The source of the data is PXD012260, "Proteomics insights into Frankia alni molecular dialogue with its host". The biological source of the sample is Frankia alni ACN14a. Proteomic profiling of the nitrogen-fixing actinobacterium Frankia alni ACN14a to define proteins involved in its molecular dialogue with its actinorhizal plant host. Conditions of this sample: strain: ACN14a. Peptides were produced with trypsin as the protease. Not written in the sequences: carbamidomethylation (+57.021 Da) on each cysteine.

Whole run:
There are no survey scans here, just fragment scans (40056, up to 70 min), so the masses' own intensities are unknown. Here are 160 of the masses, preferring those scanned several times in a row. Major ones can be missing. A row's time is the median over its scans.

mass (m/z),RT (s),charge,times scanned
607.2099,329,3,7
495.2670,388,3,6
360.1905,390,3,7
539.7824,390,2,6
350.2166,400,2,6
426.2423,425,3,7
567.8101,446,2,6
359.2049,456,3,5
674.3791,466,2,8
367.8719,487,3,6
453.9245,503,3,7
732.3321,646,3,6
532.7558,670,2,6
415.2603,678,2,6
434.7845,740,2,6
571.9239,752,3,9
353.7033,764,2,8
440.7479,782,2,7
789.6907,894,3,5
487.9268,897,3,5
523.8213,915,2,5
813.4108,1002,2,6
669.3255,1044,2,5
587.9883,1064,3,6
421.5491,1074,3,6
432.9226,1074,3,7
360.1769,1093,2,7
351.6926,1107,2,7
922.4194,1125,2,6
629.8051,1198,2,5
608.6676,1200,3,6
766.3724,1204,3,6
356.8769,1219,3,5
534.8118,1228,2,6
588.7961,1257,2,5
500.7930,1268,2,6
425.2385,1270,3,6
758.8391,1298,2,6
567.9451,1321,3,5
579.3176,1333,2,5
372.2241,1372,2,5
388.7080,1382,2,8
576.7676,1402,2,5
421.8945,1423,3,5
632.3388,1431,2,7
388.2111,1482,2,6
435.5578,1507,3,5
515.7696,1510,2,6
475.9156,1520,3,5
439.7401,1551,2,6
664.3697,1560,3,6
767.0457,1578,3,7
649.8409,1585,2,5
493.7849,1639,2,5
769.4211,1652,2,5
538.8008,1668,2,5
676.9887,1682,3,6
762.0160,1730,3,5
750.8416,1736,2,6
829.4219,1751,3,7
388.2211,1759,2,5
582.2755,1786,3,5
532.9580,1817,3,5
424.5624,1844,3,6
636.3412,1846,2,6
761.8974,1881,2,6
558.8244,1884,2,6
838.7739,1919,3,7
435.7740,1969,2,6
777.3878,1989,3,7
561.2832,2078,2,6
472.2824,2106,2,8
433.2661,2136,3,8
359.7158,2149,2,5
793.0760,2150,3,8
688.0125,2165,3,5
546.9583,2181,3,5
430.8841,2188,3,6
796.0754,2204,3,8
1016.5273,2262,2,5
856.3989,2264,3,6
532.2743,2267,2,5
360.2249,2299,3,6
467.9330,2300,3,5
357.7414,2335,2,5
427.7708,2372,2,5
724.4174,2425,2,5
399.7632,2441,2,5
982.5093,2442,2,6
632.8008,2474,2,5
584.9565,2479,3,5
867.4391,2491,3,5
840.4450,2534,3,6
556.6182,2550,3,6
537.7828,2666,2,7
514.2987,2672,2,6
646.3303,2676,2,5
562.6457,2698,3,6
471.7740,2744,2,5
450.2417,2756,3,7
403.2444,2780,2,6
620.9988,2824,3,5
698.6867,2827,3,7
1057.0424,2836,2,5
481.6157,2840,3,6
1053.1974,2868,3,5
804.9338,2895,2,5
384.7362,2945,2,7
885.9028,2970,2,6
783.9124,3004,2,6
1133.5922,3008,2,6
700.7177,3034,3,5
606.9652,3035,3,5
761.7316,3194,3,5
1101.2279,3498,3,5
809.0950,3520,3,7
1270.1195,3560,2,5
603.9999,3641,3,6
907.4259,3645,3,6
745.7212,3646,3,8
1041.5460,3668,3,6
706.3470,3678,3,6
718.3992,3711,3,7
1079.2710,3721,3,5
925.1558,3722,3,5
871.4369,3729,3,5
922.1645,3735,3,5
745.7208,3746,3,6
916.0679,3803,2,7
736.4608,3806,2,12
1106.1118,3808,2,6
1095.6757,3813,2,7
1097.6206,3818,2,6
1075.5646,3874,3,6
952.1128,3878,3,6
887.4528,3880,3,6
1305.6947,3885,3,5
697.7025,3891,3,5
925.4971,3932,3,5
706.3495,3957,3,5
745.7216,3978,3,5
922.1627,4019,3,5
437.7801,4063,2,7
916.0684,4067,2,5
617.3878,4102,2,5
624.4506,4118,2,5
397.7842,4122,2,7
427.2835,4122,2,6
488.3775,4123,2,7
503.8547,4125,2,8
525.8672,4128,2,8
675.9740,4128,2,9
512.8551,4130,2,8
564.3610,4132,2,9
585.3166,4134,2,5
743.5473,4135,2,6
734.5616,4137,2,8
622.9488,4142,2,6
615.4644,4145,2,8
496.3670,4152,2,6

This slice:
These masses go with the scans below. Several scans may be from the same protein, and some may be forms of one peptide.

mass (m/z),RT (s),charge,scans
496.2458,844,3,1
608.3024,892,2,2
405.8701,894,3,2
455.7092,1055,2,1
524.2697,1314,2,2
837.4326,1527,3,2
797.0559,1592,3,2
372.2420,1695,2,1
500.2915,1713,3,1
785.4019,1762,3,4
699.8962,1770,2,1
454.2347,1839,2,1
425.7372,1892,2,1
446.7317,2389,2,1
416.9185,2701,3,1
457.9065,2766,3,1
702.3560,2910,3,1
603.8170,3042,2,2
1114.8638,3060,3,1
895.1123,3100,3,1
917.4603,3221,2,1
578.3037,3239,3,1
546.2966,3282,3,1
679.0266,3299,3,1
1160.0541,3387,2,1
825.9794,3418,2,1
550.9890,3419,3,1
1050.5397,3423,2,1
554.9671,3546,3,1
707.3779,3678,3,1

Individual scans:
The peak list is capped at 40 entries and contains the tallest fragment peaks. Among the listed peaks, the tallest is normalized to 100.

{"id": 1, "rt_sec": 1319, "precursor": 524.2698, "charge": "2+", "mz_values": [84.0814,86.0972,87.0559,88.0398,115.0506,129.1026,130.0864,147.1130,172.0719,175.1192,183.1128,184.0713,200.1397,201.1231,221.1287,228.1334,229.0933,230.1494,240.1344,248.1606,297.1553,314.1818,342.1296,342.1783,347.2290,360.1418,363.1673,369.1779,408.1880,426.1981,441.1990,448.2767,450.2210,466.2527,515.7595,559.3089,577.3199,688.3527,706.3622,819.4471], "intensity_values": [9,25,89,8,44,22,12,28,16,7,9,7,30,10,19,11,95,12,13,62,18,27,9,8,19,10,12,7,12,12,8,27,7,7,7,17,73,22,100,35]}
Peak assignments: {"y1+": 147.1130, "y2+": 248.1606, "y3+": 347.2290, "y4+": 448.2767, "y5+": 577.3199, "y6+": 706.3622, "y7+": 819.4471, "b2+": 115.0506, "b3+": 229.0933, "b4+": 342.1783, "y1-H2O+": 129.1026, "y1-NH3+": 130.0864, "y2-H2O+": 230.1494, "y5-H2O+": 559.3089, "y6-H2O+": 688.3527, "a2+": 87.0559, "a4+": 314.1818, "parent-NH3++": 515.7595, "GN internal": 172.0719, "TV-H2O internal": 183.1128, "NL-CO internal": 200.1397, "TV internal": 201.1231, "NL internal": 228.1334, "EET-H2O internal": 342.1296, "EET internal": 360.1418, "immonium K-NH3": 84.0814, "immonium L/I": 86.0972}
Sequences that fit:
#1 GGNLEETVTK 99%

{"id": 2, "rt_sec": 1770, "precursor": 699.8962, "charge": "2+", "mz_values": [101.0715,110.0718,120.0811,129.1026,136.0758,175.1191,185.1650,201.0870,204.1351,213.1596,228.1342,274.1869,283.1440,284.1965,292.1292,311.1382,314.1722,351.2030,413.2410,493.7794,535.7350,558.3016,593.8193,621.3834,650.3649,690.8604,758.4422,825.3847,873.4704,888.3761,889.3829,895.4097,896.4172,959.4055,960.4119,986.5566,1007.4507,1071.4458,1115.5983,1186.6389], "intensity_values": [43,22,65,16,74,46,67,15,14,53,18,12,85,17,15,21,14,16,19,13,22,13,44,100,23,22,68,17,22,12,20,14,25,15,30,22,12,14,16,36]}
Peak assignments: {"y1+": 175.1191, "y2+": 274.1869, "y5+": 621.3834, "y6+": 758.4422, "y7+": 873.4704, "y8+": 986.5566, "y8++": 493.7794, "y9+": 1115.5983, "y9++": 558.3016, "y10+": 1186.6389, "y10++": 593.8193, "y11++": 650.3649, "b2+": 213.1596, "b3+": 284.1965, "b4+": 413.2410, "a2+": 185.1650, "AE internal": 201.0870, "LAE internal": 314.1722, "immonium H": 110.0718}
Sequences that fit:
#1 VLAELDHPHIVR 99%

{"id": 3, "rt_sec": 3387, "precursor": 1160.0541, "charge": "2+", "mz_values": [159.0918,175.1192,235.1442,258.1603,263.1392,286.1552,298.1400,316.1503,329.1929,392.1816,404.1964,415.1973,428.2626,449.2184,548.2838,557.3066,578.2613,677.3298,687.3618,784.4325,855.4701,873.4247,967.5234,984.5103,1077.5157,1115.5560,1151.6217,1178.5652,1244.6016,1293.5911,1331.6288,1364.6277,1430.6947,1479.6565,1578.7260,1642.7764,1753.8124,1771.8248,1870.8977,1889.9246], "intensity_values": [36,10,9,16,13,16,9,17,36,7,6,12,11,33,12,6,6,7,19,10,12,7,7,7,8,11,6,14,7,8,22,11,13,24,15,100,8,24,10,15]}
Peak assignments: {"y1+": 175.1192, "y3+": 329.1929, "y4+": 428.2626, "y5+": 557.3066, "y8+": 784.4325, "y9+": 855.4701, "y10+": 984.5103, "y11+": 1115.5560, "y12+": 1244.6016, "y13+": 1331.6288, "y14+": 1430.6947, "y16+": 1642.7764, "y17+": 1771.8248, "y18+": 1870.8977, "b2+": 263.1392, "b3+": 449.2184, "b4+": 548.2838, "b5+": 677.3298, "y17-H2O+": 1753.8124, "a2+": 235.1442, "VW-CO internal": 258.1603, "VW internal": 286.1552, "VSE-H2O internal": 298.1400, "VSE internal": 316.1503, "WVE internal": 415.1973, "immonium W": 159.0918}
Sequences that fit:
#1 YVWVEPDVSEMEAGGIEVPGR 99%

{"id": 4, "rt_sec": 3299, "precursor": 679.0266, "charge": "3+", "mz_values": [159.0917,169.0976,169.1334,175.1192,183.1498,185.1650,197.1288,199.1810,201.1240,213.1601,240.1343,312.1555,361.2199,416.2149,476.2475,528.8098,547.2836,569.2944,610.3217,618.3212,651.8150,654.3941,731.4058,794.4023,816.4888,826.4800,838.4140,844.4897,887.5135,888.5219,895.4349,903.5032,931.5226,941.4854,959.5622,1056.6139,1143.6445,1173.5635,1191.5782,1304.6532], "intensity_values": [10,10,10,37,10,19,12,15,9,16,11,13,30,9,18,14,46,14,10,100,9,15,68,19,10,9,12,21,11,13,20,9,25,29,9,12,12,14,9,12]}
Peak assignments: {"y1+": 175.1192, "y3+": 361.2199, "y4+": 476.2475, "y5+": 547.2836, "y6+": 618.3212, "y7+": 731.4058, "y8+": 844.4897, "y9+": 931.5226, "b5+": 569.2944, "b8+": 794.4023, "b11+": 1191.5782, "b12+": 1304.6532, "y8-H2O+": 826.4800, "b2-H2O+": 240.1343, "b3-H2O++": 169.0976, "b11-H2O+": 1173.5635, "PV-CO internal": 169.1334, "PV internal": 197.1288, "SL internal": 201.1240, "PVD internal": 312.1555}
Sequences that fit:
#1 KEPVDPAGFYSLIAADSVR 90%

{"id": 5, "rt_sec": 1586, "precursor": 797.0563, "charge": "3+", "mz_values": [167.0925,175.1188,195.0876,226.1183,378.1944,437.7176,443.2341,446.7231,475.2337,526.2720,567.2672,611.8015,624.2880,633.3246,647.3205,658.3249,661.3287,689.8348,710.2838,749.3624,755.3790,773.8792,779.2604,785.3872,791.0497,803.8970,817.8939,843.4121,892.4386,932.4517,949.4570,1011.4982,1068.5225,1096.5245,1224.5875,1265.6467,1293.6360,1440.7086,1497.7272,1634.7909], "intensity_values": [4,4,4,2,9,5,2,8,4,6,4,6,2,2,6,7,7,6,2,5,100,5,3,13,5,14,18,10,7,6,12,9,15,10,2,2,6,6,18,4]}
Peak assignments: {"y1+": 175.1188, "y5+": 443.2341, "y8+": 658.3249, "y9+": 755.3790, "y9++": 378.1944, "y10+": 892.4386, "y10++": 446.7231, "y11+": 949.4570, "y11++": 475.2337, "y12+": 1096.5245, "y14+": 1224.5875, "y15++": 661.3287, "y16++": 689.8348, "y18++": 773.8792, "y21++": 932.4517, "b6+": 526.2720, "b9+": 843.4121, "b11+": 1011.4982, "b12+": 1068.5225, "b14++": 611.8015, "b15+": 1293.6360, "b15++": 647.3205, "b16+": 1440.7086, "b17+": 1497.7272, "b17++": 749.3624, "b18+": 1634.7909, "b18++": 817.8939, "y10-H2O++": 437.7176, "a15+": 1265.6467, "parent-H2O+++": 791.0497, "GH-CO internal": 167.0925, "GH internal": 195.0876, "GPA internal": 226.1183, "PGAFGH internal": 567.2672}
Sequences that fit:
#1 GSGPARPGYPAGPGAFGHPGSAGGPGR 99%

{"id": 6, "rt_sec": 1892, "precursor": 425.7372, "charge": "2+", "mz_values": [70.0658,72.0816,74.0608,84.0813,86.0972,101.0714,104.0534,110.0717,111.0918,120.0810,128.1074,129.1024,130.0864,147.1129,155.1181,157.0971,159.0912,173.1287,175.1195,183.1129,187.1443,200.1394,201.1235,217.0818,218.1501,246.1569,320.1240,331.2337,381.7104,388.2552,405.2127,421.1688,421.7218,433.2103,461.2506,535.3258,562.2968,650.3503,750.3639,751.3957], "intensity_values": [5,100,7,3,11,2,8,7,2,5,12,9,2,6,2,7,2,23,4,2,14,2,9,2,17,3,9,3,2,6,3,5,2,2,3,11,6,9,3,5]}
Peak assignments: {"y1+": 147.1129, "y2+": 218.1501, "y3+": 331.2337, "y4+": 388.2552, "y5+": 535.3258, "y6+": 650.3503, "y7+": 751.3957, "b2+": 201.1235, "y1-H2O+": 129.1024, "y1-NH3+": 130.0864, "y2-H2O+": 200.1394, "b2-H2O+": 183.1129, "a2+": 173.1287, "TD internal": 217.0818, "DFG internal": 320.1240, "TDFG internal": 421.1688, "DFGI internal": 433.2103, "immonium V": 72.0816, "immonium T": 74.0608, "immonium K-NH3": 84.0813, "immonium L/I": 86.0972, "immonium F": 120.0810}
Sequences that fit:
#1 VTDFGIAK 99%

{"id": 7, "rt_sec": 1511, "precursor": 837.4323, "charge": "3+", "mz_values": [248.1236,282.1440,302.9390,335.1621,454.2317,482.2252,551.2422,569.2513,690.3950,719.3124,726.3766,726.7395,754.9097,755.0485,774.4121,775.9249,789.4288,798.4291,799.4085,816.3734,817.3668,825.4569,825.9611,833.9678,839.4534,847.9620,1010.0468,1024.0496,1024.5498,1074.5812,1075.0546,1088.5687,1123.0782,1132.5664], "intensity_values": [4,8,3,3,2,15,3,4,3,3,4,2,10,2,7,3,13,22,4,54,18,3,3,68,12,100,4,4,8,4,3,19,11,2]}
Peak assignments: {"y3+": 248.1236, "y8+": 719.3124, "y9+": 816.3734, "b13++": 690.3950, "b14++": 754.9097, "b15++": 798.4291, "b16++": 847.9620, "b20++": 1024.0496, "b21++": 1088.5687, "b15-H2O++": 789.4288, "b16-NH3++": 839.4534, "b22-H2O++": 1123.0782, "PPS internal": 282.1440, "PPSAE internal": 482.2252, "b20++ iso1": 1024.5498}
Sequences that fit:
#1 RASRPVSKPAESLESVPPSAESTGA 90%

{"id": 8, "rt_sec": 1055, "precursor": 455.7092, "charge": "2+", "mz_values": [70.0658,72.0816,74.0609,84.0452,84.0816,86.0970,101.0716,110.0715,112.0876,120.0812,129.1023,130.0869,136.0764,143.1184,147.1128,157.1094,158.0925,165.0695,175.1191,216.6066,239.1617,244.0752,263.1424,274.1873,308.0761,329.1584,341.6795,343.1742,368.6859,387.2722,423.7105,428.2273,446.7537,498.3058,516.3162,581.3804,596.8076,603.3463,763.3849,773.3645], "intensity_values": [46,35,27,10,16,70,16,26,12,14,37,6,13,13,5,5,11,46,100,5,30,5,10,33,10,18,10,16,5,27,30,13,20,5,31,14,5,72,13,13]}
Peak assignments: {"y1+": 175.1191, "y2+": 274.1873, "y3+": 387.2722, "y4+": 516.3162, "y5+": 603.3463, "y6+": 763.3849, "b2+": 308.0761, "y1-H2O+": 157.1094, "y1-NH3+": 158.0925, "y4-H2O+": 498.3058, "b2-CH4SO+": 244.0752, "parent-CH4SO++": 423.7105, "immonium V": 72.0816, "immonium E-H2O": 84.0452, "immonium L/I": 86.0970, "immonium R-NH3": 112.0876}
Sequences that fit:
#1 M(+15.99)CSELVR 99%

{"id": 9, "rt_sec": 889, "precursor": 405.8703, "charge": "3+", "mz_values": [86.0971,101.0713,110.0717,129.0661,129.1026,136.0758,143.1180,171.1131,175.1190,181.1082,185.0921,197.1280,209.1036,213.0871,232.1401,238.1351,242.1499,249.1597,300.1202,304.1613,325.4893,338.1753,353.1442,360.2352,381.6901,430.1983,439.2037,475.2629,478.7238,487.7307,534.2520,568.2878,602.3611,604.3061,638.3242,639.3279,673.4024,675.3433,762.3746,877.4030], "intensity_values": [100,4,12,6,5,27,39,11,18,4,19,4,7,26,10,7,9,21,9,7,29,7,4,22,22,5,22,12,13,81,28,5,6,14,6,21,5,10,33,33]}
Peak assignments: {"y1+": 175.1190, "y2+": 232.1401, "y3+": 360.2352, "y4+": 475.2629, "y4++": 238.1351, "y5+": 604.3061, "y6+": 675.3433, "y6++": 338.1753, "y7+": 762.3746, "y7++": 381.6901, "y8+": 877.4030, "y8++": 439.2037, "y9++": 487.7307, "y9+++": 325.4893, "b2+": 129.0661, "b3+": 242.1499, "y8-H2O++": 430.1983, "y9-H2O++": 478.7238, "a2+": 101.0713, "GL-CO internal": 143.1180, "GL internal": 171.1131, "PD-CO internal": 185.0921, "PD internal": 213.0871, "PDS internal": 300.1202, "immonium L/I": 86.0971}
Sequences that fit:
#1 AGLPDSAEDKGR 99%

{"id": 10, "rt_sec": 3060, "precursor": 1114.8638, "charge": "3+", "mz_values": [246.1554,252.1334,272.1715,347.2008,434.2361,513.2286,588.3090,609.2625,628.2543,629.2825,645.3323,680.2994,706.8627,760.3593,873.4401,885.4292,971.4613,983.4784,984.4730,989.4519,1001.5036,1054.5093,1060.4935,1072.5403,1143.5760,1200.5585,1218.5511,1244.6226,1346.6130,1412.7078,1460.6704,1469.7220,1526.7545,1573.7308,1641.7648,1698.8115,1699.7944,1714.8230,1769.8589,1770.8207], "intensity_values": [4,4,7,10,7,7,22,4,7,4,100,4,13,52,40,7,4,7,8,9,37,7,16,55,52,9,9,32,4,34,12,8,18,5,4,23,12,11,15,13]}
Peak assignments: {"y2+": 246.1554, "y3+": 347.2008, "y4+": 434.2361, "y6+": 588.3090, "y7+": 645.3323, "y8+": 760.3593, "y9+": 873.4401, "y10+": 1001.5036, "y11+": 1072.5403, "y12+": 1143.5760, "y13+": 1244.6226, "y15+": 1412.7078, "y15++": 706.8627, "y16+": 1469.7220, "y17+": 1526.7545, "y18+": 1641.7648, "y19+": 1698.8115, "y20+": 1769.8589, "y20++": 885.4292, "b10+": 989.4519, "b11+": 1060.4935, "b13+": 1218.5511, "b15+": 1346.6130, "b17+": 1460.6704, "b18+": 1573.7308, "y10-H2O+": 983.4784, "y10-NH3+": 984.4730, "y11-H2O+": 1054.5093, "b10-H2O+": 971.4613, "b13-H2O+": 1200.5585, "PTGAAD internal": 513.2286}
Sequences that fit:
#1 ITPTGAADDFAGTGAGGIAGDGGPATAAQLDGPGSTAR 99%

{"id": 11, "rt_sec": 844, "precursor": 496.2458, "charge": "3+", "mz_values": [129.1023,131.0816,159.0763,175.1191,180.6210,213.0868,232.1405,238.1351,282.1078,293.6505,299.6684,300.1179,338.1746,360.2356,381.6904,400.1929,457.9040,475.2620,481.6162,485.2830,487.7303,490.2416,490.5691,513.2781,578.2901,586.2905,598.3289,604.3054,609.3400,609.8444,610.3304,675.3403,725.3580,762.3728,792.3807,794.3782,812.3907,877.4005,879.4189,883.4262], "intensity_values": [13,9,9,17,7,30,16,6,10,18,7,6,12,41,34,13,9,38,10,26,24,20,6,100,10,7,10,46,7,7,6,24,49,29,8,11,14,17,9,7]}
Relative to scan 9, the neutral mass is about 271.13 Da heavier. Shared peaks include that scan's y4++, y5+, y6+, y6++, y7+, y7++, y8+ and y9++. Shifted by that mass: that scan's b2+ to 400.1929 (b4+ here), b3+ to 513.2781 (b5+ here).
Peak assignments: {"y1+": 175.1191, "y2+": 232.1405, "y3+": 360.2356, "y3++": 180.6210, "y4+": 475.2620, "y4++": 238.1351, "y5+": 604.3054, "y6+": 675.3403, "y6++": 338.1746, "y7+": 762.3728, "y7++": 381.6904, "y8+": 877.4005, "y9++": 487.7303, "y13+++": 457.9040, "b4+": 400.1929, "b5+": 513.2781, "b6+": 610.3304, "b7+": 725.3580, "b8+": 812.3907, "b9+": 883.4262, "y5-H2O+": 586.2905, "y5-H2O++": 293.6505, "b8-H2O+": 794.3782, "a5+": 485.2830, "parent-H2O+++": 490.2416, "parent-NH3+++": 490.5691, "SA-CO internal": 131.0816, "SA internal": 159.0763, "PD internal": 213.0868, "PDS-H2O internal": 282.1078, "PDS internal": 300.1179}
Sequences that fit:
#1 DRAGLPDSAEDKGR 99%

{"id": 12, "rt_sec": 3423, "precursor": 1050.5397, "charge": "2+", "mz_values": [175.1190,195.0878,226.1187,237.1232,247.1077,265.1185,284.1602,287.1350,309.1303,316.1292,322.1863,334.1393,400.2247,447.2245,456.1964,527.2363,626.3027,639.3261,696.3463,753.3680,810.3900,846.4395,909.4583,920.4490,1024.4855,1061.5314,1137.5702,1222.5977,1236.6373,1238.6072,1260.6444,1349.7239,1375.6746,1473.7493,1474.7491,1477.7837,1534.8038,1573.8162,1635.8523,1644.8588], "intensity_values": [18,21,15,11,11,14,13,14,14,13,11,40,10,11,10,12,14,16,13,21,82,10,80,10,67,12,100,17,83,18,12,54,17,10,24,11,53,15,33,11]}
Peak assignments: {"y1+": 175.1190, "y2+": 322.1863, "y5+": 639.3261, "y6+": 696.3463, "y7+": 753.3680, "y8+": 810.3900, "y9+": 909.4583, "y10+": 1024.4855, "y11+": 1137.5702, "y12+": 1236.6373, "y13+": 1349.7239, "y14+": 1477.7837, "y15+": 1534.8038, "y16+": 1635.8523, "b2+": 265.1185, "b2-H2O+": 247.1077, "b3-H2O+": 334.1393, "b4-H2O+": 447.2245, "b8-H2O+": 846.4395, "a2+": 237.1232, "TGQ internal": 287.1350}
Sequences that fit:
#1 YTSLTGQLVLDVGGGPGYFR 99%

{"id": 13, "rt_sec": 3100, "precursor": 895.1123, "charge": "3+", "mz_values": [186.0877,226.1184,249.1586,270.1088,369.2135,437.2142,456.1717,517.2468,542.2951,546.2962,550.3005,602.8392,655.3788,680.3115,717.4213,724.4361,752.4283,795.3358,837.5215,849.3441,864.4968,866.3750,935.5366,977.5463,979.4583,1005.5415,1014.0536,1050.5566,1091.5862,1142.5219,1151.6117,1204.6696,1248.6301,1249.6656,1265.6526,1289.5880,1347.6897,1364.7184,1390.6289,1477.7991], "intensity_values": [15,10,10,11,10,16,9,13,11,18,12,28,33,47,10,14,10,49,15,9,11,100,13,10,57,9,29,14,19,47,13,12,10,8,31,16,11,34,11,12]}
Peak assignments: {"y4+": 517.2468, "y5+": 680.3115, "y6+": 795.3358, "y7+": 866.3750, "y8+": 979.4583, "y9+": 1142.5219, "y10+": 1289.5880, "y11+": 1390.6289, "b7+": 724.4361, "b8+": 837.5215, "y7-NH3+": 849.3441, "GPD internal": 270.1088, "PSLA internal": 369.2135}
Sequences that fit:
#1 LNKPSLAIGPDGETFYIADYNNNR isolated at M+1 90%

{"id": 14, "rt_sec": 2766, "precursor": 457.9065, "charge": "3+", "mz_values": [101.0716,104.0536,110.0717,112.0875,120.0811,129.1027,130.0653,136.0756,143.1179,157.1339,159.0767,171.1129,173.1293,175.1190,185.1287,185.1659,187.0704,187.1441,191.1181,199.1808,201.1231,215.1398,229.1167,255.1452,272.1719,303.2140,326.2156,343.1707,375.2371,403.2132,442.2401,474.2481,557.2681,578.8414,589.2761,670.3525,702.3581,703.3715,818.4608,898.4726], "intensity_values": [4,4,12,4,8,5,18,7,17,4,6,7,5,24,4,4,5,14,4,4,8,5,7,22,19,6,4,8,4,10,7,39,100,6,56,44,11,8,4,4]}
Peak assignments: {"y1+": 175.1190, "y2+": 272.1719, "y3+": 403.2132, "y4+": 474.2481, "y5+": 589.2761, "y6+": 702.3581, "b3+": 343.1707, "b4+": 442.2401, "b5+": 557.2681, "b6+": 670.3525, "b8+": 898.4726, "y2-NH3+": 255.1452, "y4-NH3++": 229.1167, "AD-CO internal": 159.0767, "AD internal": 187.0704, "immonium M": 104.0536, "immonium R-NH3": 112.0875}
Sequences that fit:
#1 RADVDILDAMPR 99%

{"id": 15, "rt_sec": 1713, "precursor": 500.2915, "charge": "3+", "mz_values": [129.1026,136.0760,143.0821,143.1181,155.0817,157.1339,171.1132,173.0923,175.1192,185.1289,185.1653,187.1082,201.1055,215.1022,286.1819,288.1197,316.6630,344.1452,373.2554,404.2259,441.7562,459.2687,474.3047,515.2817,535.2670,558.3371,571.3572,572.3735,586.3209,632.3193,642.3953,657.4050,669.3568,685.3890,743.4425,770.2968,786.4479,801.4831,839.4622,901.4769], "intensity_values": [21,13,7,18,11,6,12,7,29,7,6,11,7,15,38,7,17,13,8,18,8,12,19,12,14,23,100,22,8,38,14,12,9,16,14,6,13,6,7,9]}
Peak assignments: {"y1+": 175.1192, "y3+": 373.2554, "y4+": 474.3047, "y5+": 571.3572, "y5++": 286.1819, "y6+": 642.3953, "y7+": 743.4425, "b2+": 171.1132, "b5+": 515.2817, "b7+": 685.3890, "b9-H2O+": 839.4622, "a2+": 143.1181, "AT-H2O internal": 155.0817, "LA-CO internal": 157.1339, "AT internal": 173.0923, "LA internal": 185.1289}
Sequences that fit:
#1 AVKDTGLATAPTVVR 99%
Probable co-eluting peptide: VDEVVLNGR (2+), giving b2+ 215.1022, b3+ 344.1452, y4+ 459.2687, y5+ 558.3371, y6+ 657.4050, y7+ 786.4479, y8+ 901.4769

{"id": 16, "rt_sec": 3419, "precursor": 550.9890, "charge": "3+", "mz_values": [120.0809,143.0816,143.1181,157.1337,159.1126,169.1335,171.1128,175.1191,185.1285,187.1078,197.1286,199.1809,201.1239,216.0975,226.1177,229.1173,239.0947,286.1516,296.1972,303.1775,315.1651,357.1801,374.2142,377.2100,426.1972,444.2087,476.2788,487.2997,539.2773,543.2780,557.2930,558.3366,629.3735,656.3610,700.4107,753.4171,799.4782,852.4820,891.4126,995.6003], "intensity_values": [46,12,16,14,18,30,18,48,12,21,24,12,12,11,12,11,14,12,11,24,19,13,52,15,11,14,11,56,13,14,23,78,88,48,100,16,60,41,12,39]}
Peak assignments: {"y1+": 175.1191, "y2+": 303.1775, "y3+": 374.2142, "y4+": 487.2997, "y5+": 558.3366, "y6+": 629.3735, "y7+": 700.4107, "y8+": 799.4782, "y10+": 995.6003, "b2+": 187.1078, "b4+": 315.1651, "b6+": 543.2780, "b7+": 656.3610, "b8+": 753.4171, "b9+": 852.4820, "y2-NH3+": 286.1516, "b3-H2O+": 226.1177, "a2+": 159.1126, "AA internal": 143.0816, "AV-CO internal": 143.1181, "AL-CO internal": 157.1337, "PV-CO internal": 169.1335, "AV internal": 171.1128, "AL internal": 185.1285, "PV internal": 197.1286, "VE-CO internal": 201.1239, "SGA internal": 216.0975, "VE internal": 229.1173, "PVV internal": 296.1972, "GAVE internal": 357.1801}
Sequences that fit:
#1 VSGAVELPVVAAALAQR 98%

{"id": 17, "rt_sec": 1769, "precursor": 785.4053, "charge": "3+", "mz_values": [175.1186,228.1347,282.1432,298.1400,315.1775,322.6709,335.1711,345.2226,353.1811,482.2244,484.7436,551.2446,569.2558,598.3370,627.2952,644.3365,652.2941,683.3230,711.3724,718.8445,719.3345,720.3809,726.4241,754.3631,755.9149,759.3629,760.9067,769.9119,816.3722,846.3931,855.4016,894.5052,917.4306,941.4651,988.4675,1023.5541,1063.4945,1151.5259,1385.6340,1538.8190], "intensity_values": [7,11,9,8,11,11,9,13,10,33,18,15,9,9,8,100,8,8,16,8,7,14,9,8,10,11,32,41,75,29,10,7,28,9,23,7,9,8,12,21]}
Relative to scan 7, the neutral mass is about 156.08 Da lighter. Shared peaks include scan 7's y9+. Shifted by that mass, divided by the ion's charge: that scan's b15++ to 720.3809 (b14++ here), b16++ to 769.9119 (b15++ here).
Peak assignments: {"y9+": 816.3722, "b3+": 315.1775, "b6+": 598.3370, "b7+": 726.4241, "b9+": 894.5052, "b10+": 1023.5541, "b14++": 720.3809, "b15+": 1538.8190, "b15++": 769.9119, "b14-H2O++": 711.3724, "b15-H2O++": 760.9067, "PPS internal": 282.1432, "PAE internal": 298.1400, "PPSA internal": 353.1811, "PPSAE internal": 482.2244, "PPSAES internal": 569.2558, "PAESLE internal": 627.2952}
Sequences that fit:
#1 ASRPVSKPAESLESVPPSAESTGA 90%

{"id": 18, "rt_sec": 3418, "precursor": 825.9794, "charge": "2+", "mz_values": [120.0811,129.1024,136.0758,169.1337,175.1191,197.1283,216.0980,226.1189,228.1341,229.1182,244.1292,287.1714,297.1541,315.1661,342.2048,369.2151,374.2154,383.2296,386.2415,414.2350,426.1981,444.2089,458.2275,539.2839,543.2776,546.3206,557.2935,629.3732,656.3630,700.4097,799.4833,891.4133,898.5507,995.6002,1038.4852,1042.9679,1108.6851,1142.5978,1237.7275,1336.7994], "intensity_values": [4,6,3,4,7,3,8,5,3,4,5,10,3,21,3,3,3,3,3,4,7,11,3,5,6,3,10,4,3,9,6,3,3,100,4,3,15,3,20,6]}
Same neutral mass as scan 16, in a different charge state and at about the same time. Shared peaks include that scan's b6+, b7+, y1+, y3+, y6+, y7+, y8+ and y10+.
Peak assignments: {"y1+": 175.1191, "y3+": 374.2154, "y6+": 629.3732, "y7+": 700.4097, "y8+": 799.4833, "y9+": 898.5507, "y10+": 995.6002, "y11+": 1108.6851, "y12+": 1237.7275, "y13+": 1336.7994, "b3+": 244.1292, "b4+": 315.1661, "b5+": 414.2350, "b6+": 543.2776, "b7+": 656.3630, "b3-H2O+": 226.1189, "b4-H2O+": 297.1541, "a4+": 287.1714, "a5+": 386.2415, "PV-CO internal": 169.1337, "PV internal": 197.1283, "SGA internal": 216.0980, "GAV internal": 228.1341, "VE internal": 229.1182, "VEL internal": 342.2048}
Sequences that fit:
#1 VSGAVELPVVAAALAQR 99%

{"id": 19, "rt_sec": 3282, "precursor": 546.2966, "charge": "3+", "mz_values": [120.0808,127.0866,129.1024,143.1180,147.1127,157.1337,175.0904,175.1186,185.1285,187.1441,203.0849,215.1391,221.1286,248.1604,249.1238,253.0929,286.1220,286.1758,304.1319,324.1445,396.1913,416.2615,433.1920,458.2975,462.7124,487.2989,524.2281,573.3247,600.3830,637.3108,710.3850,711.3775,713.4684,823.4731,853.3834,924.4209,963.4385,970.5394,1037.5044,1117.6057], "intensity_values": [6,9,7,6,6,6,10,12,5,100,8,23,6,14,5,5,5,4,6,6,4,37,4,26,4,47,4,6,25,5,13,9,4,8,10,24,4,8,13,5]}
Peak assignments: {"y1+": 175.1186, "y4+": 416.2615, "y5+": 487.2989, "y6+": 600.3830, "y7+": 713.4684, "b2+": 324.1445, "b4+": 524.2281, "b5+": 637.3108, "b7+": 853.3834, "b8+": 924.4209, "b8++": 462.7124, "b9+": 1037.5044}
Sequences that fit:
#1 WHAEITDALLAGALR 99%
Probable co-eluting peptide: TLAMTFFIHDPITK (3+), giving y1+ 147.1127, b2+ 215.1391, y2+ 248.1604, b3+ 286.1758, y4+ 458.2975, y5+ 573.3247, y6+ 710.3850, y8+ 970.5394, y9+ 1117.6057

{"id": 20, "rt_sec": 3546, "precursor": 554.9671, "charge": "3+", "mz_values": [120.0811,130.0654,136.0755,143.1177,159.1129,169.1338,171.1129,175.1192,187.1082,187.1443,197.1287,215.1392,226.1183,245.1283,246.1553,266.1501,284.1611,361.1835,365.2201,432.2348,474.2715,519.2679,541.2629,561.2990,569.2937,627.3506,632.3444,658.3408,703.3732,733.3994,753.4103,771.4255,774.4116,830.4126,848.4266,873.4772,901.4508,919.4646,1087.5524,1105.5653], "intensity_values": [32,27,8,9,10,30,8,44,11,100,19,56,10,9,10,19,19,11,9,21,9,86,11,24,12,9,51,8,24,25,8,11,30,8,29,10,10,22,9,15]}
Peak assignments: {"y1+": 175.1192, "y2+": 246.1553, "y3+": 432.2348, "y4+": 519.2679, "y6+": 733.3994, "y7+": 848.4266, "y8+": 919.4646, "y10+": 1105.5653, "b2+": 215.1392, "y7-H2O+": 830.4126, "y8-H2O+": 901.4508, "y10-H2O+": 1087.5524, "b2-H2O+": 197.1287, "b6-H2O+": 627.3506, "a2+": 187.1443, "VA-CO internal": 143.1177, "VS-CO internal": 159.1129, "VA internal": 171.1129, "VS internal": 187.1082, "FP internal": 245.1283, "PVS-H2O internal": 266.1501, "PVS internal": 284.1611, "PVSVAD internal": 569.2937, "immonium F": 120.0811}
Sequences that fit:
#1 TLFPVSVADTLSWAR 99%

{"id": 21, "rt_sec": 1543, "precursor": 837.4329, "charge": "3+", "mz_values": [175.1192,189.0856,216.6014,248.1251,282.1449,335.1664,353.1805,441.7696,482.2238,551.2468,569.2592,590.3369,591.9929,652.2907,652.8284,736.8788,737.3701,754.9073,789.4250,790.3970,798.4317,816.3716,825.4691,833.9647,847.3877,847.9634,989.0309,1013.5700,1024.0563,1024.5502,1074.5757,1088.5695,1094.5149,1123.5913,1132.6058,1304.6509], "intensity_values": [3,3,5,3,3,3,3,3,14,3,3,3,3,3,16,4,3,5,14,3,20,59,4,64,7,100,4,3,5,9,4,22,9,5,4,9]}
The same precursor as scan 7. Shared peaks include that scan's b14++, b15++, b16++, b20++, b21++, y3+ and y9+.
Peak assignments: {"y3+": 248.1251, "y9+": 816.3716, "b8++": 441.7696, "b11++": 590.3369, "b14++": 754.9073, "b15++": 798.4317, "b16++": 847.9634, "b20++": 1024.0563, "b21++": 1088.5695, "b15-H2O++": 789.4250, "b22-NH3++": 1123.5913, "ST internal": 189.0856, "PPS internal": 282.1449, "PPSA internal": 353.1805, "PPSAE internal": 482.2238, "PPSAES internal": 569.2592, "b20++ iso1": 1024.5502}
Sequences that fit:
#1 RASRPVSKPAESLESVPPSAESTGA 90%

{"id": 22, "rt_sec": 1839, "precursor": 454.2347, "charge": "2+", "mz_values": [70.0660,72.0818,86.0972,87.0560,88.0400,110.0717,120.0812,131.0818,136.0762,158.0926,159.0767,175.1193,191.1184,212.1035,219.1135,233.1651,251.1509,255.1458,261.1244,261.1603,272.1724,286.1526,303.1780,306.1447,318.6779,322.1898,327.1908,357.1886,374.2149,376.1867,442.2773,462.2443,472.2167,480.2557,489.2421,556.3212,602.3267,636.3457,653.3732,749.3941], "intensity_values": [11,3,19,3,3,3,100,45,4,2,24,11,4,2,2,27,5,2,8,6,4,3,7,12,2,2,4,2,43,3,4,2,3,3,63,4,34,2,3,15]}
Peak assignments: {"y1+": 175.1193, "y3+": 303.1780, "y4+": 374.2149, "y5+": 489.2421, "y6+": 602.3267, "y7+": 749.3941, "b2+": 159.0767, "b3+": 306.1447, "y1-NH3+": 158.0926, "y3-NH3+": 286.1526, "y4-NH3+": 357.1886, "y5-NH3+": 472.2167, "a2+": 131.0818, "AF-CO internal": 191.1184, "AF internal": 219.1135, "FL-CO internal": 233.1651, "FL internal": 261.1603, "FLD internal": 376.1867, "immonium L/I": 86.0972, "immonium D": 88.0400, "immonium F": 120.0812}
Sequences that fit:
#1 SAFLDAGAR 99%

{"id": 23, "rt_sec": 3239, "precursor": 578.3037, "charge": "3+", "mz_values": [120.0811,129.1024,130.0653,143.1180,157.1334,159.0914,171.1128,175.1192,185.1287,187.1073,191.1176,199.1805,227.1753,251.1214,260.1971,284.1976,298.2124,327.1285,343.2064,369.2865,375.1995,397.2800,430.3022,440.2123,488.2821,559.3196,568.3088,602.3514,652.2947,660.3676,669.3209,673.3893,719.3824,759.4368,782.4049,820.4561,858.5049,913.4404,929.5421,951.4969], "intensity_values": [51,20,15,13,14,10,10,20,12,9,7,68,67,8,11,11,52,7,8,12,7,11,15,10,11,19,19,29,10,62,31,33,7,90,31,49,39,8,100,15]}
Peak assignments: {"y2+": 260.1971, "y4+": 430.3022, "y6+": 602.3514, "y7+": 673.3893, "y8+": 820.4561, "y9+": 951.4969, "b6+": 669.3209, "b7+": 782.4049, "b8+": 913.4404, "y1-H2O+": 129.1024, "a2+": 187.1073, "GLL internal": 284.1976, "PDN internal": 327.1285, "PDNI internal": 440.2123, "immonium F": 120.0811}
Sequences that fit:
#1 DVKPDNIMFAGDGLLK 90%
Probable co-eluting peptide: LLAVVTALAER (2+), giving y1+ 175.1192, b2+ 227.1753, b3+ 298.2124, y3+ 375.1995, b4+ 397.2800, y4+ 488.2821, y5+ 559.3196, y6+ 660.3676, y7+ 759.4368, y8+ 858.5049, y9+ 929.5421

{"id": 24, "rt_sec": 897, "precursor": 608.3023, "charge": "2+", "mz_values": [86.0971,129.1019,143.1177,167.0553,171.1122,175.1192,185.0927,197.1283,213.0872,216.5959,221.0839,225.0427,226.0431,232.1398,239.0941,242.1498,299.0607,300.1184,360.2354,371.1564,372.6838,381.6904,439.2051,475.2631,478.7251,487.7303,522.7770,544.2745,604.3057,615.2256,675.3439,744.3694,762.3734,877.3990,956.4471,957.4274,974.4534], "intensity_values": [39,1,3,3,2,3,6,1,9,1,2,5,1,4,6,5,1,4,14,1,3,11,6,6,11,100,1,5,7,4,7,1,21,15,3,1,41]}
The same neutral mass as scan 9, in a different charge state and at about the same time. Shared peaks include that scan's y4+, y5+, y6+, y7+, y7++, y8+, y8++ and y9++.
Peak assignments: {"y1+": 175.1192, "y2+": 232.1398, "y3+": 360.2354, "y4+": 475.2631, "y5+": 604.3057, "y6+": 675.3439, "y7+": 762.3734, "y7++": 381.6904, "y8+": 877.3990, "y8++": 439.2051, "y9+": 974.4534, "y9++": 487.7303, "y10++": 544.2745, "b3+": 242.1498, "y7-H2O+": 744.3694, "y7-H2O++": 372.6838, "y9-H2O+": 956.4471, "y9-NH3+": 957.4274, "y9-H2O++": 478.7251, "GL-CO internal": 143.1177, "GL internal": 171.1122, "PD-CO internal": 185.0927, "PD internal": 213.0872, "PDS internal": 300.1184, "PDSA internal": 371.1564, "PDSAED internal": 615.2256, "immonium L/I": 86.0971}
Sequences that fit:
#1 AGLPDSAEDKGR 99%

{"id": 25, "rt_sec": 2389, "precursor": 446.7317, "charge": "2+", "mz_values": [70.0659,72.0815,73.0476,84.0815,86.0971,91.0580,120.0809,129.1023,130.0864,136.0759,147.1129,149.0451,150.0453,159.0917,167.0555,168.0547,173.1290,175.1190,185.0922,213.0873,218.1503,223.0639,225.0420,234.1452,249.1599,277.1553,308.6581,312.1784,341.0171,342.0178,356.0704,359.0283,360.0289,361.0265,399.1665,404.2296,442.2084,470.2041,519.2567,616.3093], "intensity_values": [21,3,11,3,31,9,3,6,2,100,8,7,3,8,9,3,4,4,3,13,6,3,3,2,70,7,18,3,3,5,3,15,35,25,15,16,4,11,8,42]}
Peak assignments: {"y1+": 147.1129, "y2+": 218.1503, "y3+": 404.2296, "y4+": 519.2567, "y5+": 616.3093, "y5++": 308.6581, "b2+": 277.1553, "y1-H2O+": 129.1023, "y1-NH3+": 130.0864, "a2+": 249.1599, "PD-CO internal": 185.0922, "PD internal": 213.0873, "PDW internal": 399.1665, "PDWA internal": 470.2041, "immonium P": 70.0659, "immonium K-NH3": 84.0815, "immonium L/I": 86.0971, "immonium Y": 136.0759, "immonium W": 159.0917}
Sequences that fit:
#1 YLPDWAK 99%

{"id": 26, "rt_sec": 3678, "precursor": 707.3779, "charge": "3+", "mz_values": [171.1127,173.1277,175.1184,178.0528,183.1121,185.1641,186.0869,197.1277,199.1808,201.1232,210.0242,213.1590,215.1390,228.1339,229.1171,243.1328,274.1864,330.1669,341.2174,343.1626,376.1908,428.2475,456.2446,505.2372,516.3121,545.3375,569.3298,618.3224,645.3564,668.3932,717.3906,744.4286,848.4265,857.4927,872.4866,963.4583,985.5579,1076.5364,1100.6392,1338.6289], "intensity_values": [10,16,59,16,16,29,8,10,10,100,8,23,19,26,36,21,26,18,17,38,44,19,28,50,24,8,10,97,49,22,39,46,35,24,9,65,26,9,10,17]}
Peak assignments: {"y1+": 175.1184, "y3+": 376.1908, "y4+": 505.2372, "y5+": 618.3224, "y6+": 717.3906, "y7+": 848.4265, "y8+": 963.4583, "y9+": 1076.5364, "y11+": 1338.6289, "b2+": 229.1171, "b4+": 343.1626, "b5+": 456.2446, "b6+": 569.3298, "b7+": 668.3932, "a2+": 201.1232, "a5+": 428.2475, "IG internal": 171.1127, "IV-CO internal": 185.1641, "IV internal": 213.1590, "LE-CO internal": 215.1390, "IGG internal": 228.1339, "LE internal": 243.1328, "LES internal": 330.1669, "IGGI internal": 341.2174}
Sequences that fit:
#1 DIGGIIVIDFIDMVLESNR isolated at M+1 99%

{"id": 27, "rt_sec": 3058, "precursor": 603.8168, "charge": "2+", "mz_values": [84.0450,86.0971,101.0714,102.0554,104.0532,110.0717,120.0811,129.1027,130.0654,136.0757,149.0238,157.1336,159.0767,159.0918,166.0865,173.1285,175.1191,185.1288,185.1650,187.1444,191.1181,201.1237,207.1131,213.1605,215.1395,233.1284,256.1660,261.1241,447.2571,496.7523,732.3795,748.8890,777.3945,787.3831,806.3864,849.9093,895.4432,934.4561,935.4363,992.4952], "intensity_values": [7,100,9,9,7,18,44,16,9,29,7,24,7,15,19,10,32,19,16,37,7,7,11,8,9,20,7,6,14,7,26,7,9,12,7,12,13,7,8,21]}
Peak assignments: {"y1+": 175.1191, "y7+": 732.3795, "y8+": 895.4432, "y9+": 992.4952, "y9++": 496.7523, "b2+": 215.1395, "b7-H2O+": 787.3831, "a2+": 187.1444, "PY-CO internal": 233.1284, "PY internal": 261.1241, "immonium L/I": 86.0971, "immonium Y": 136.0757, "immonium W": 159.0918}
Sequences that fit:
#1 TLPYSGWGLGR 90%

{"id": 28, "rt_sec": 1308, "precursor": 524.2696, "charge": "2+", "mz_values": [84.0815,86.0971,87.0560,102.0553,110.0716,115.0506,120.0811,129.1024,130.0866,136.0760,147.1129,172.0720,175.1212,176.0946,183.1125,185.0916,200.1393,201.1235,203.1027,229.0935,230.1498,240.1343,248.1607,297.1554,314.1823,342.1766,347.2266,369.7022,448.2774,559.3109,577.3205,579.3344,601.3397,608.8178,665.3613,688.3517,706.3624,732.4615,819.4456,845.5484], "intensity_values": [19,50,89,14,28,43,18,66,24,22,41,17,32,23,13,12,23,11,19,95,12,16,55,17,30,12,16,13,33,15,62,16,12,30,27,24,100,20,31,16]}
Same precursor as scan 1 and at about the same time. The peaks in common include scan 1's b4+, y1+, y2+, y3+, y4+, y5+, y6+ and y7+.
Peak assignments: {"y1+": 147.1129, "y2+": 248.1607, "y3+": 347.2266, "y4+": 448.2774, "y5+": 577.3205, "y6+": 706.3624, "y7+": 819.4456, "b2+": 115.0506, "b3+": 229.0935, "b4+": 342.1766, "y1-H2O+": 129.1024, "y1-NH3+": 130.0866, "y2-H2O+": 230.1498, "y5-H2O+": 559.3109, "y6-H2O+": 688.3517, "a2+": 87.0560, "a4+": 314.1823, "GN internal": 172.0720, "TV-H2O internal": 183.1125, "TV internal": 201.1235, "immonium K-NH3": 84.0815, "immonium L/I": 86.0971, "immonium E": 102.0553}
Sequences that fit:
#1 GGNLEETVTK 99%

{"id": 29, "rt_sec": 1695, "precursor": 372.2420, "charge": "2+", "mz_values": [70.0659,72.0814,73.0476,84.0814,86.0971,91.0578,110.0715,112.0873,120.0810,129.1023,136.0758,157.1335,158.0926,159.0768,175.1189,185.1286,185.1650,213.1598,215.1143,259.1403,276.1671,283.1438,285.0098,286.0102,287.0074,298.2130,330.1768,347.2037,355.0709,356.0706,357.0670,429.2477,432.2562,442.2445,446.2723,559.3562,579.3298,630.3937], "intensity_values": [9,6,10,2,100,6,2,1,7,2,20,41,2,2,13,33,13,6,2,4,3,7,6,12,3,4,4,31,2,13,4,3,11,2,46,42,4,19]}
Peak assignments: {"y1+": 175.1189, "y2+": 276.1671, "y3+": 347.2037, "y4+": 446.2723, "y5+": 559.3562, "y6+": 630.3937, "b2+": 185.1286, "b3+": 298.2130, "y1-NH3+": 158.0926, "y2-NH3+": 259.1403, "y3-NH3+": 330.1768, "y4-NH3+": 429.2477, "a2+": 157.1335, "IV-CO internal": 185.1650, "IV internal": 213.1598, "immonium V": 72.0814, "immonium L/I": 86.0971, "immonium R-NH3": 112.0873}
Sequences that fit:
#1 LAIVATR 99%

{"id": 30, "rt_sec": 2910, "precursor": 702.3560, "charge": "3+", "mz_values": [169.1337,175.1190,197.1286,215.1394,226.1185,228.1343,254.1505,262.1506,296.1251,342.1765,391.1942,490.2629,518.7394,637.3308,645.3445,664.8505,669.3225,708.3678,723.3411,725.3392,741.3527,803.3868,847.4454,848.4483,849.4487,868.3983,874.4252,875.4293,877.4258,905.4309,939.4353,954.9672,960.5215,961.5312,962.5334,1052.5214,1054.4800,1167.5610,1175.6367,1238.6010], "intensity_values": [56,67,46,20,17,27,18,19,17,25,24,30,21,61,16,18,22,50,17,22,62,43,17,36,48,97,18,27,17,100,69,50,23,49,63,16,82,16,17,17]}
Peak assignments: {"y1+": 175.1190, "y5+": 645.3445, "y12++": 725.3392, "y14++": 803.3868, "y16++": 905.4309, "y17++": 954.9672, "b2+": 197.1286, "a2+": 169.1337, "PVG internal": 254.1505}
Sequences that fit:
#1 VPVGFGVLTCDTVDQARDR 90%

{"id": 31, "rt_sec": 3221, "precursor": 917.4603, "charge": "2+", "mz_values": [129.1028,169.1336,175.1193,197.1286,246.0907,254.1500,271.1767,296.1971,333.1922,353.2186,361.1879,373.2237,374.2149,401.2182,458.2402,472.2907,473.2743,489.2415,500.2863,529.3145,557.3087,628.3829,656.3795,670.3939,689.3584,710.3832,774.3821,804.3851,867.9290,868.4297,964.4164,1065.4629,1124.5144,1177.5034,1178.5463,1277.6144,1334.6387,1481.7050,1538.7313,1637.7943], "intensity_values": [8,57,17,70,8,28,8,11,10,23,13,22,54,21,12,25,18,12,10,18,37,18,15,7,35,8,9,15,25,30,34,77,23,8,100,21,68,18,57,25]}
Against scan 30, this peptide measures about 271.14 Da lighter. Shared peaks include that scan's b2+ and y1+. Shifted by that mass: scan 30's y5+ to 374.2149 (y3+ here).
Peak assignments: {"y1+": 175.1193, "y3+": 374.2149, "y4+": 489.2415, "y6+": 689.3584, "y7+": 804.3851, "y8+": 964.4164, "y9+": 1065.4629, "y10+": 1178.5463, "y11+": 1277.6144, "y12+": 1334.6387, "y13+": 1481.7050, "y14+": 1538.7313, "y15+": 1637.7943, "y16++": 867.9290, "b2+": 197.1286, "b3+": 296.1971, "b4+": 353.2186, "b5+": 500.2863, "b6+": 557.3087, "b7+": 656.3795, "a2+": 169.1336, "a5+": 472.2907, "a6+": 529.3145, "a7+": 628.3829, "PVG internal": 254.1500, "VGFG internal": 361.1879, "PVGF internal": 401.2182, "PVGFG internal": 458.2402, "y16++ iso1": 868.4297}
Sequences that fit:
#1 VPVGFGVLTCDTVDQAR 99%

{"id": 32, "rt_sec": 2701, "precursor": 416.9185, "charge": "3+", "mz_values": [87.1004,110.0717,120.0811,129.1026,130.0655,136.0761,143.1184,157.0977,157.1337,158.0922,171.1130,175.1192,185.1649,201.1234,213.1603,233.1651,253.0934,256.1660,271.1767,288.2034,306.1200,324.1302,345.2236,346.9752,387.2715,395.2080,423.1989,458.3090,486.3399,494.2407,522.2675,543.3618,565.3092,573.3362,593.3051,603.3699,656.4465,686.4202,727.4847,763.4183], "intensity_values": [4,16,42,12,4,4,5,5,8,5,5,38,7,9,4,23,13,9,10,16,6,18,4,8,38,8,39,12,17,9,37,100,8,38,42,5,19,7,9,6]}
Peak assignments: {"y1+": 175.1192, "y2+": 288.2034, "y3+": 387.2715, "y4+": 486.3399, "y5+": 543.3618, "y6+": 656.4465, "y7+": 727.4847, "b2+": 253.0934, "b3+": 324.1302, "b4+": 423.1989, "b5+": 522.2675, "b6+": 593.3051, "y1-NH3+": 158.0922, "y2-NH3+": 271.1767, "b3-H2O+": 306.1200, "a6+": 565.3092, "GV-CO internal": 129.1026, "AV-CO internal": 143.1184, "GV internal": 157.0977, "AV internal": 171.1130, "VI-CO internal": 185.1649, "VI internal": 213.1603, "GVV internal": 256.1660, "immonium H": 110.0717}
Sequences that fit:
#1 HDAVVALGVVIR 99%

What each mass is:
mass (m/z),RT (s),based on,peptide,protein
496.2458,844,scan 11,DRAGLPDSAEDKGR,ribE
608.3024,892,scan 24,AGLPDSAEDKGR,ribE
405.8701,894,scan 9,AGLPDSAEDKGR,ribE
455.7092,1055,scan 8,M(+15.99)CSELVR,Methyltransferase (Methylase) putative signal peptide (Q0RD73)
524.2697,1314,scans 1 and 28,GGNLEETVTK,Ribonuclease E (Q0RPG0)
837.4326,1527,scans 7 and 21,RASRPVSKPAESLESVPPSAESTGA,Ribonuclease E (Q0RPG0)
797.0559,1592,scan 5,GSGPARPGYPAGPGAFGHPGSAGGPGR,non-specific serine/threonine protein kinase (Q0RUK5)
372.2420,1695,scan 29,LAIVATR,ribE
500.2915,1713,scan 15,AVKDTGLATAPTVVR,ribE
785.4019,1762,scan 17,ASRPVSKPAESLESVPPSAESTGA,Ribonuclease E (Q0RPG0)
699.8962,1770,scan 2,VLAELDHPHIVR,non-specific serine/threonine protein kinase (Q0RUK5)
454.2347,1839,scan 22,SAFLDAGAR,Methyltransferase (Methylase) putative signal peptide (Q0RD73)
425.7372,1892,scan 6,VTDFGIAK,non-specific serine/threonine protein kinase (Q0RUK5)
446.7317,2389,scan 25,YLPDWAK,Methyltransferase (Methylase) putative signal peptide (Q0RD73)
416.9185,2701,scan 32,HDAVVALGVVIR,ribE
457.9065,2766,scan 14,RADVDILDAMPR,Methyltransferase (Methylase) putative signal peptide (Q0RD73)
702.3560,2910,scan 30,VPVGFGVLTCDTVDQARDR,ribE
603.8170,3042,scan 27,TLPYSGWGLGR,Methyltransferase (Methylase) putative signal peptide (Q0RD73)
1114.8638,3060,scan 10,ITPTGAADDFAGTGAGGIAGDGGPATAAQLDGPGSTAR,non-specific serine/threonine protein kinase (Q0RUK5)
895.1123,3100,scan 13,LNKPSLAIGPDGETFYIADYNNNR isolated at M+1,non-specific serine/threonine protein kinase (Q0RUK5)
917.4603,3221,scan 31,VPVGFGVLTCDTVDQAR,ribE
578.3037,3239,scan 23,DVKPDNIMFAGDGLLK,non-specific serine/threonine protein kinase (Q0RUK5)
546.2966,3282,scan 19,WHAEITDALLAGALR,ribE
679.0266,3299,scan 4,KEPVDPAGFYSLIAADSVR,Methyltransferase (Methylase) putative signal peptide (Q0RD73)
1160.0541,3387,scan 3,YVWVEPDVSEMEAGGIEVPGR,Methyltransferase (Methylase) putative signal peptide (Q0RD73)
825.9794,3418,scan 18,VSGAVELPVVAAALAQR,ribE
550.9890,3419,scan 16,VSGAVELPVVAAALAQR,ribE
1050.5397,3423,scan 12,YTSLTGQLVLDVGGGPGYFR,Methyltransferase (Methylase) putative signal peptide (Q0RD73)
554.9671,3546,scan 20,TLFPVSVADTLSWAR,Methyltransferase (Methylase) putative signal peptide (Q0RD73)
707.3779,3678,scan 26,DIGGIIVIDFIDMVLESNR isolated at M+1,Ribonuclease E (Q0RPG0)

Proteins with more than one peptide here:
- Scans 1, 7, 17, 21, 26 and 28: 4 peptides of Ribonuclease E (FRAAL1923, Q0RPG0). These scans cover residues 1063-1072, 1089-1107 and 1349-1373 of its 1373 residues.
- Scans 2, 5, 6, 10, 13 and 23: 6 peptides of non-specific serine/threonine protein kinase (FRAAL0051, Q0RUK5). These scans cover residues 65-76, 136-159, 319-345, 606-643 and 803-826 of its 899 residues.
- Scans 3, 4, 8, 12, 14, 20, 22, 25 and 27: 9 peptides of Methyltransferase (Methylase) putative signal peptide (FRAAL5975, Q0RD73). These scans cover residues 3-13, 23-41, 46-95, 128-134, 188-202 and 204-222 of its 245 residues.
- Scans 9, 11, 15, 16, 18, 19, 24, 29, 30, 31 and 32: 9 peptides of 6,7-dimethyl-8-ribityllumazine synthase (ribE, Q0RF95). These scans cover residues 10-75 and 101-131 of its 151 residues.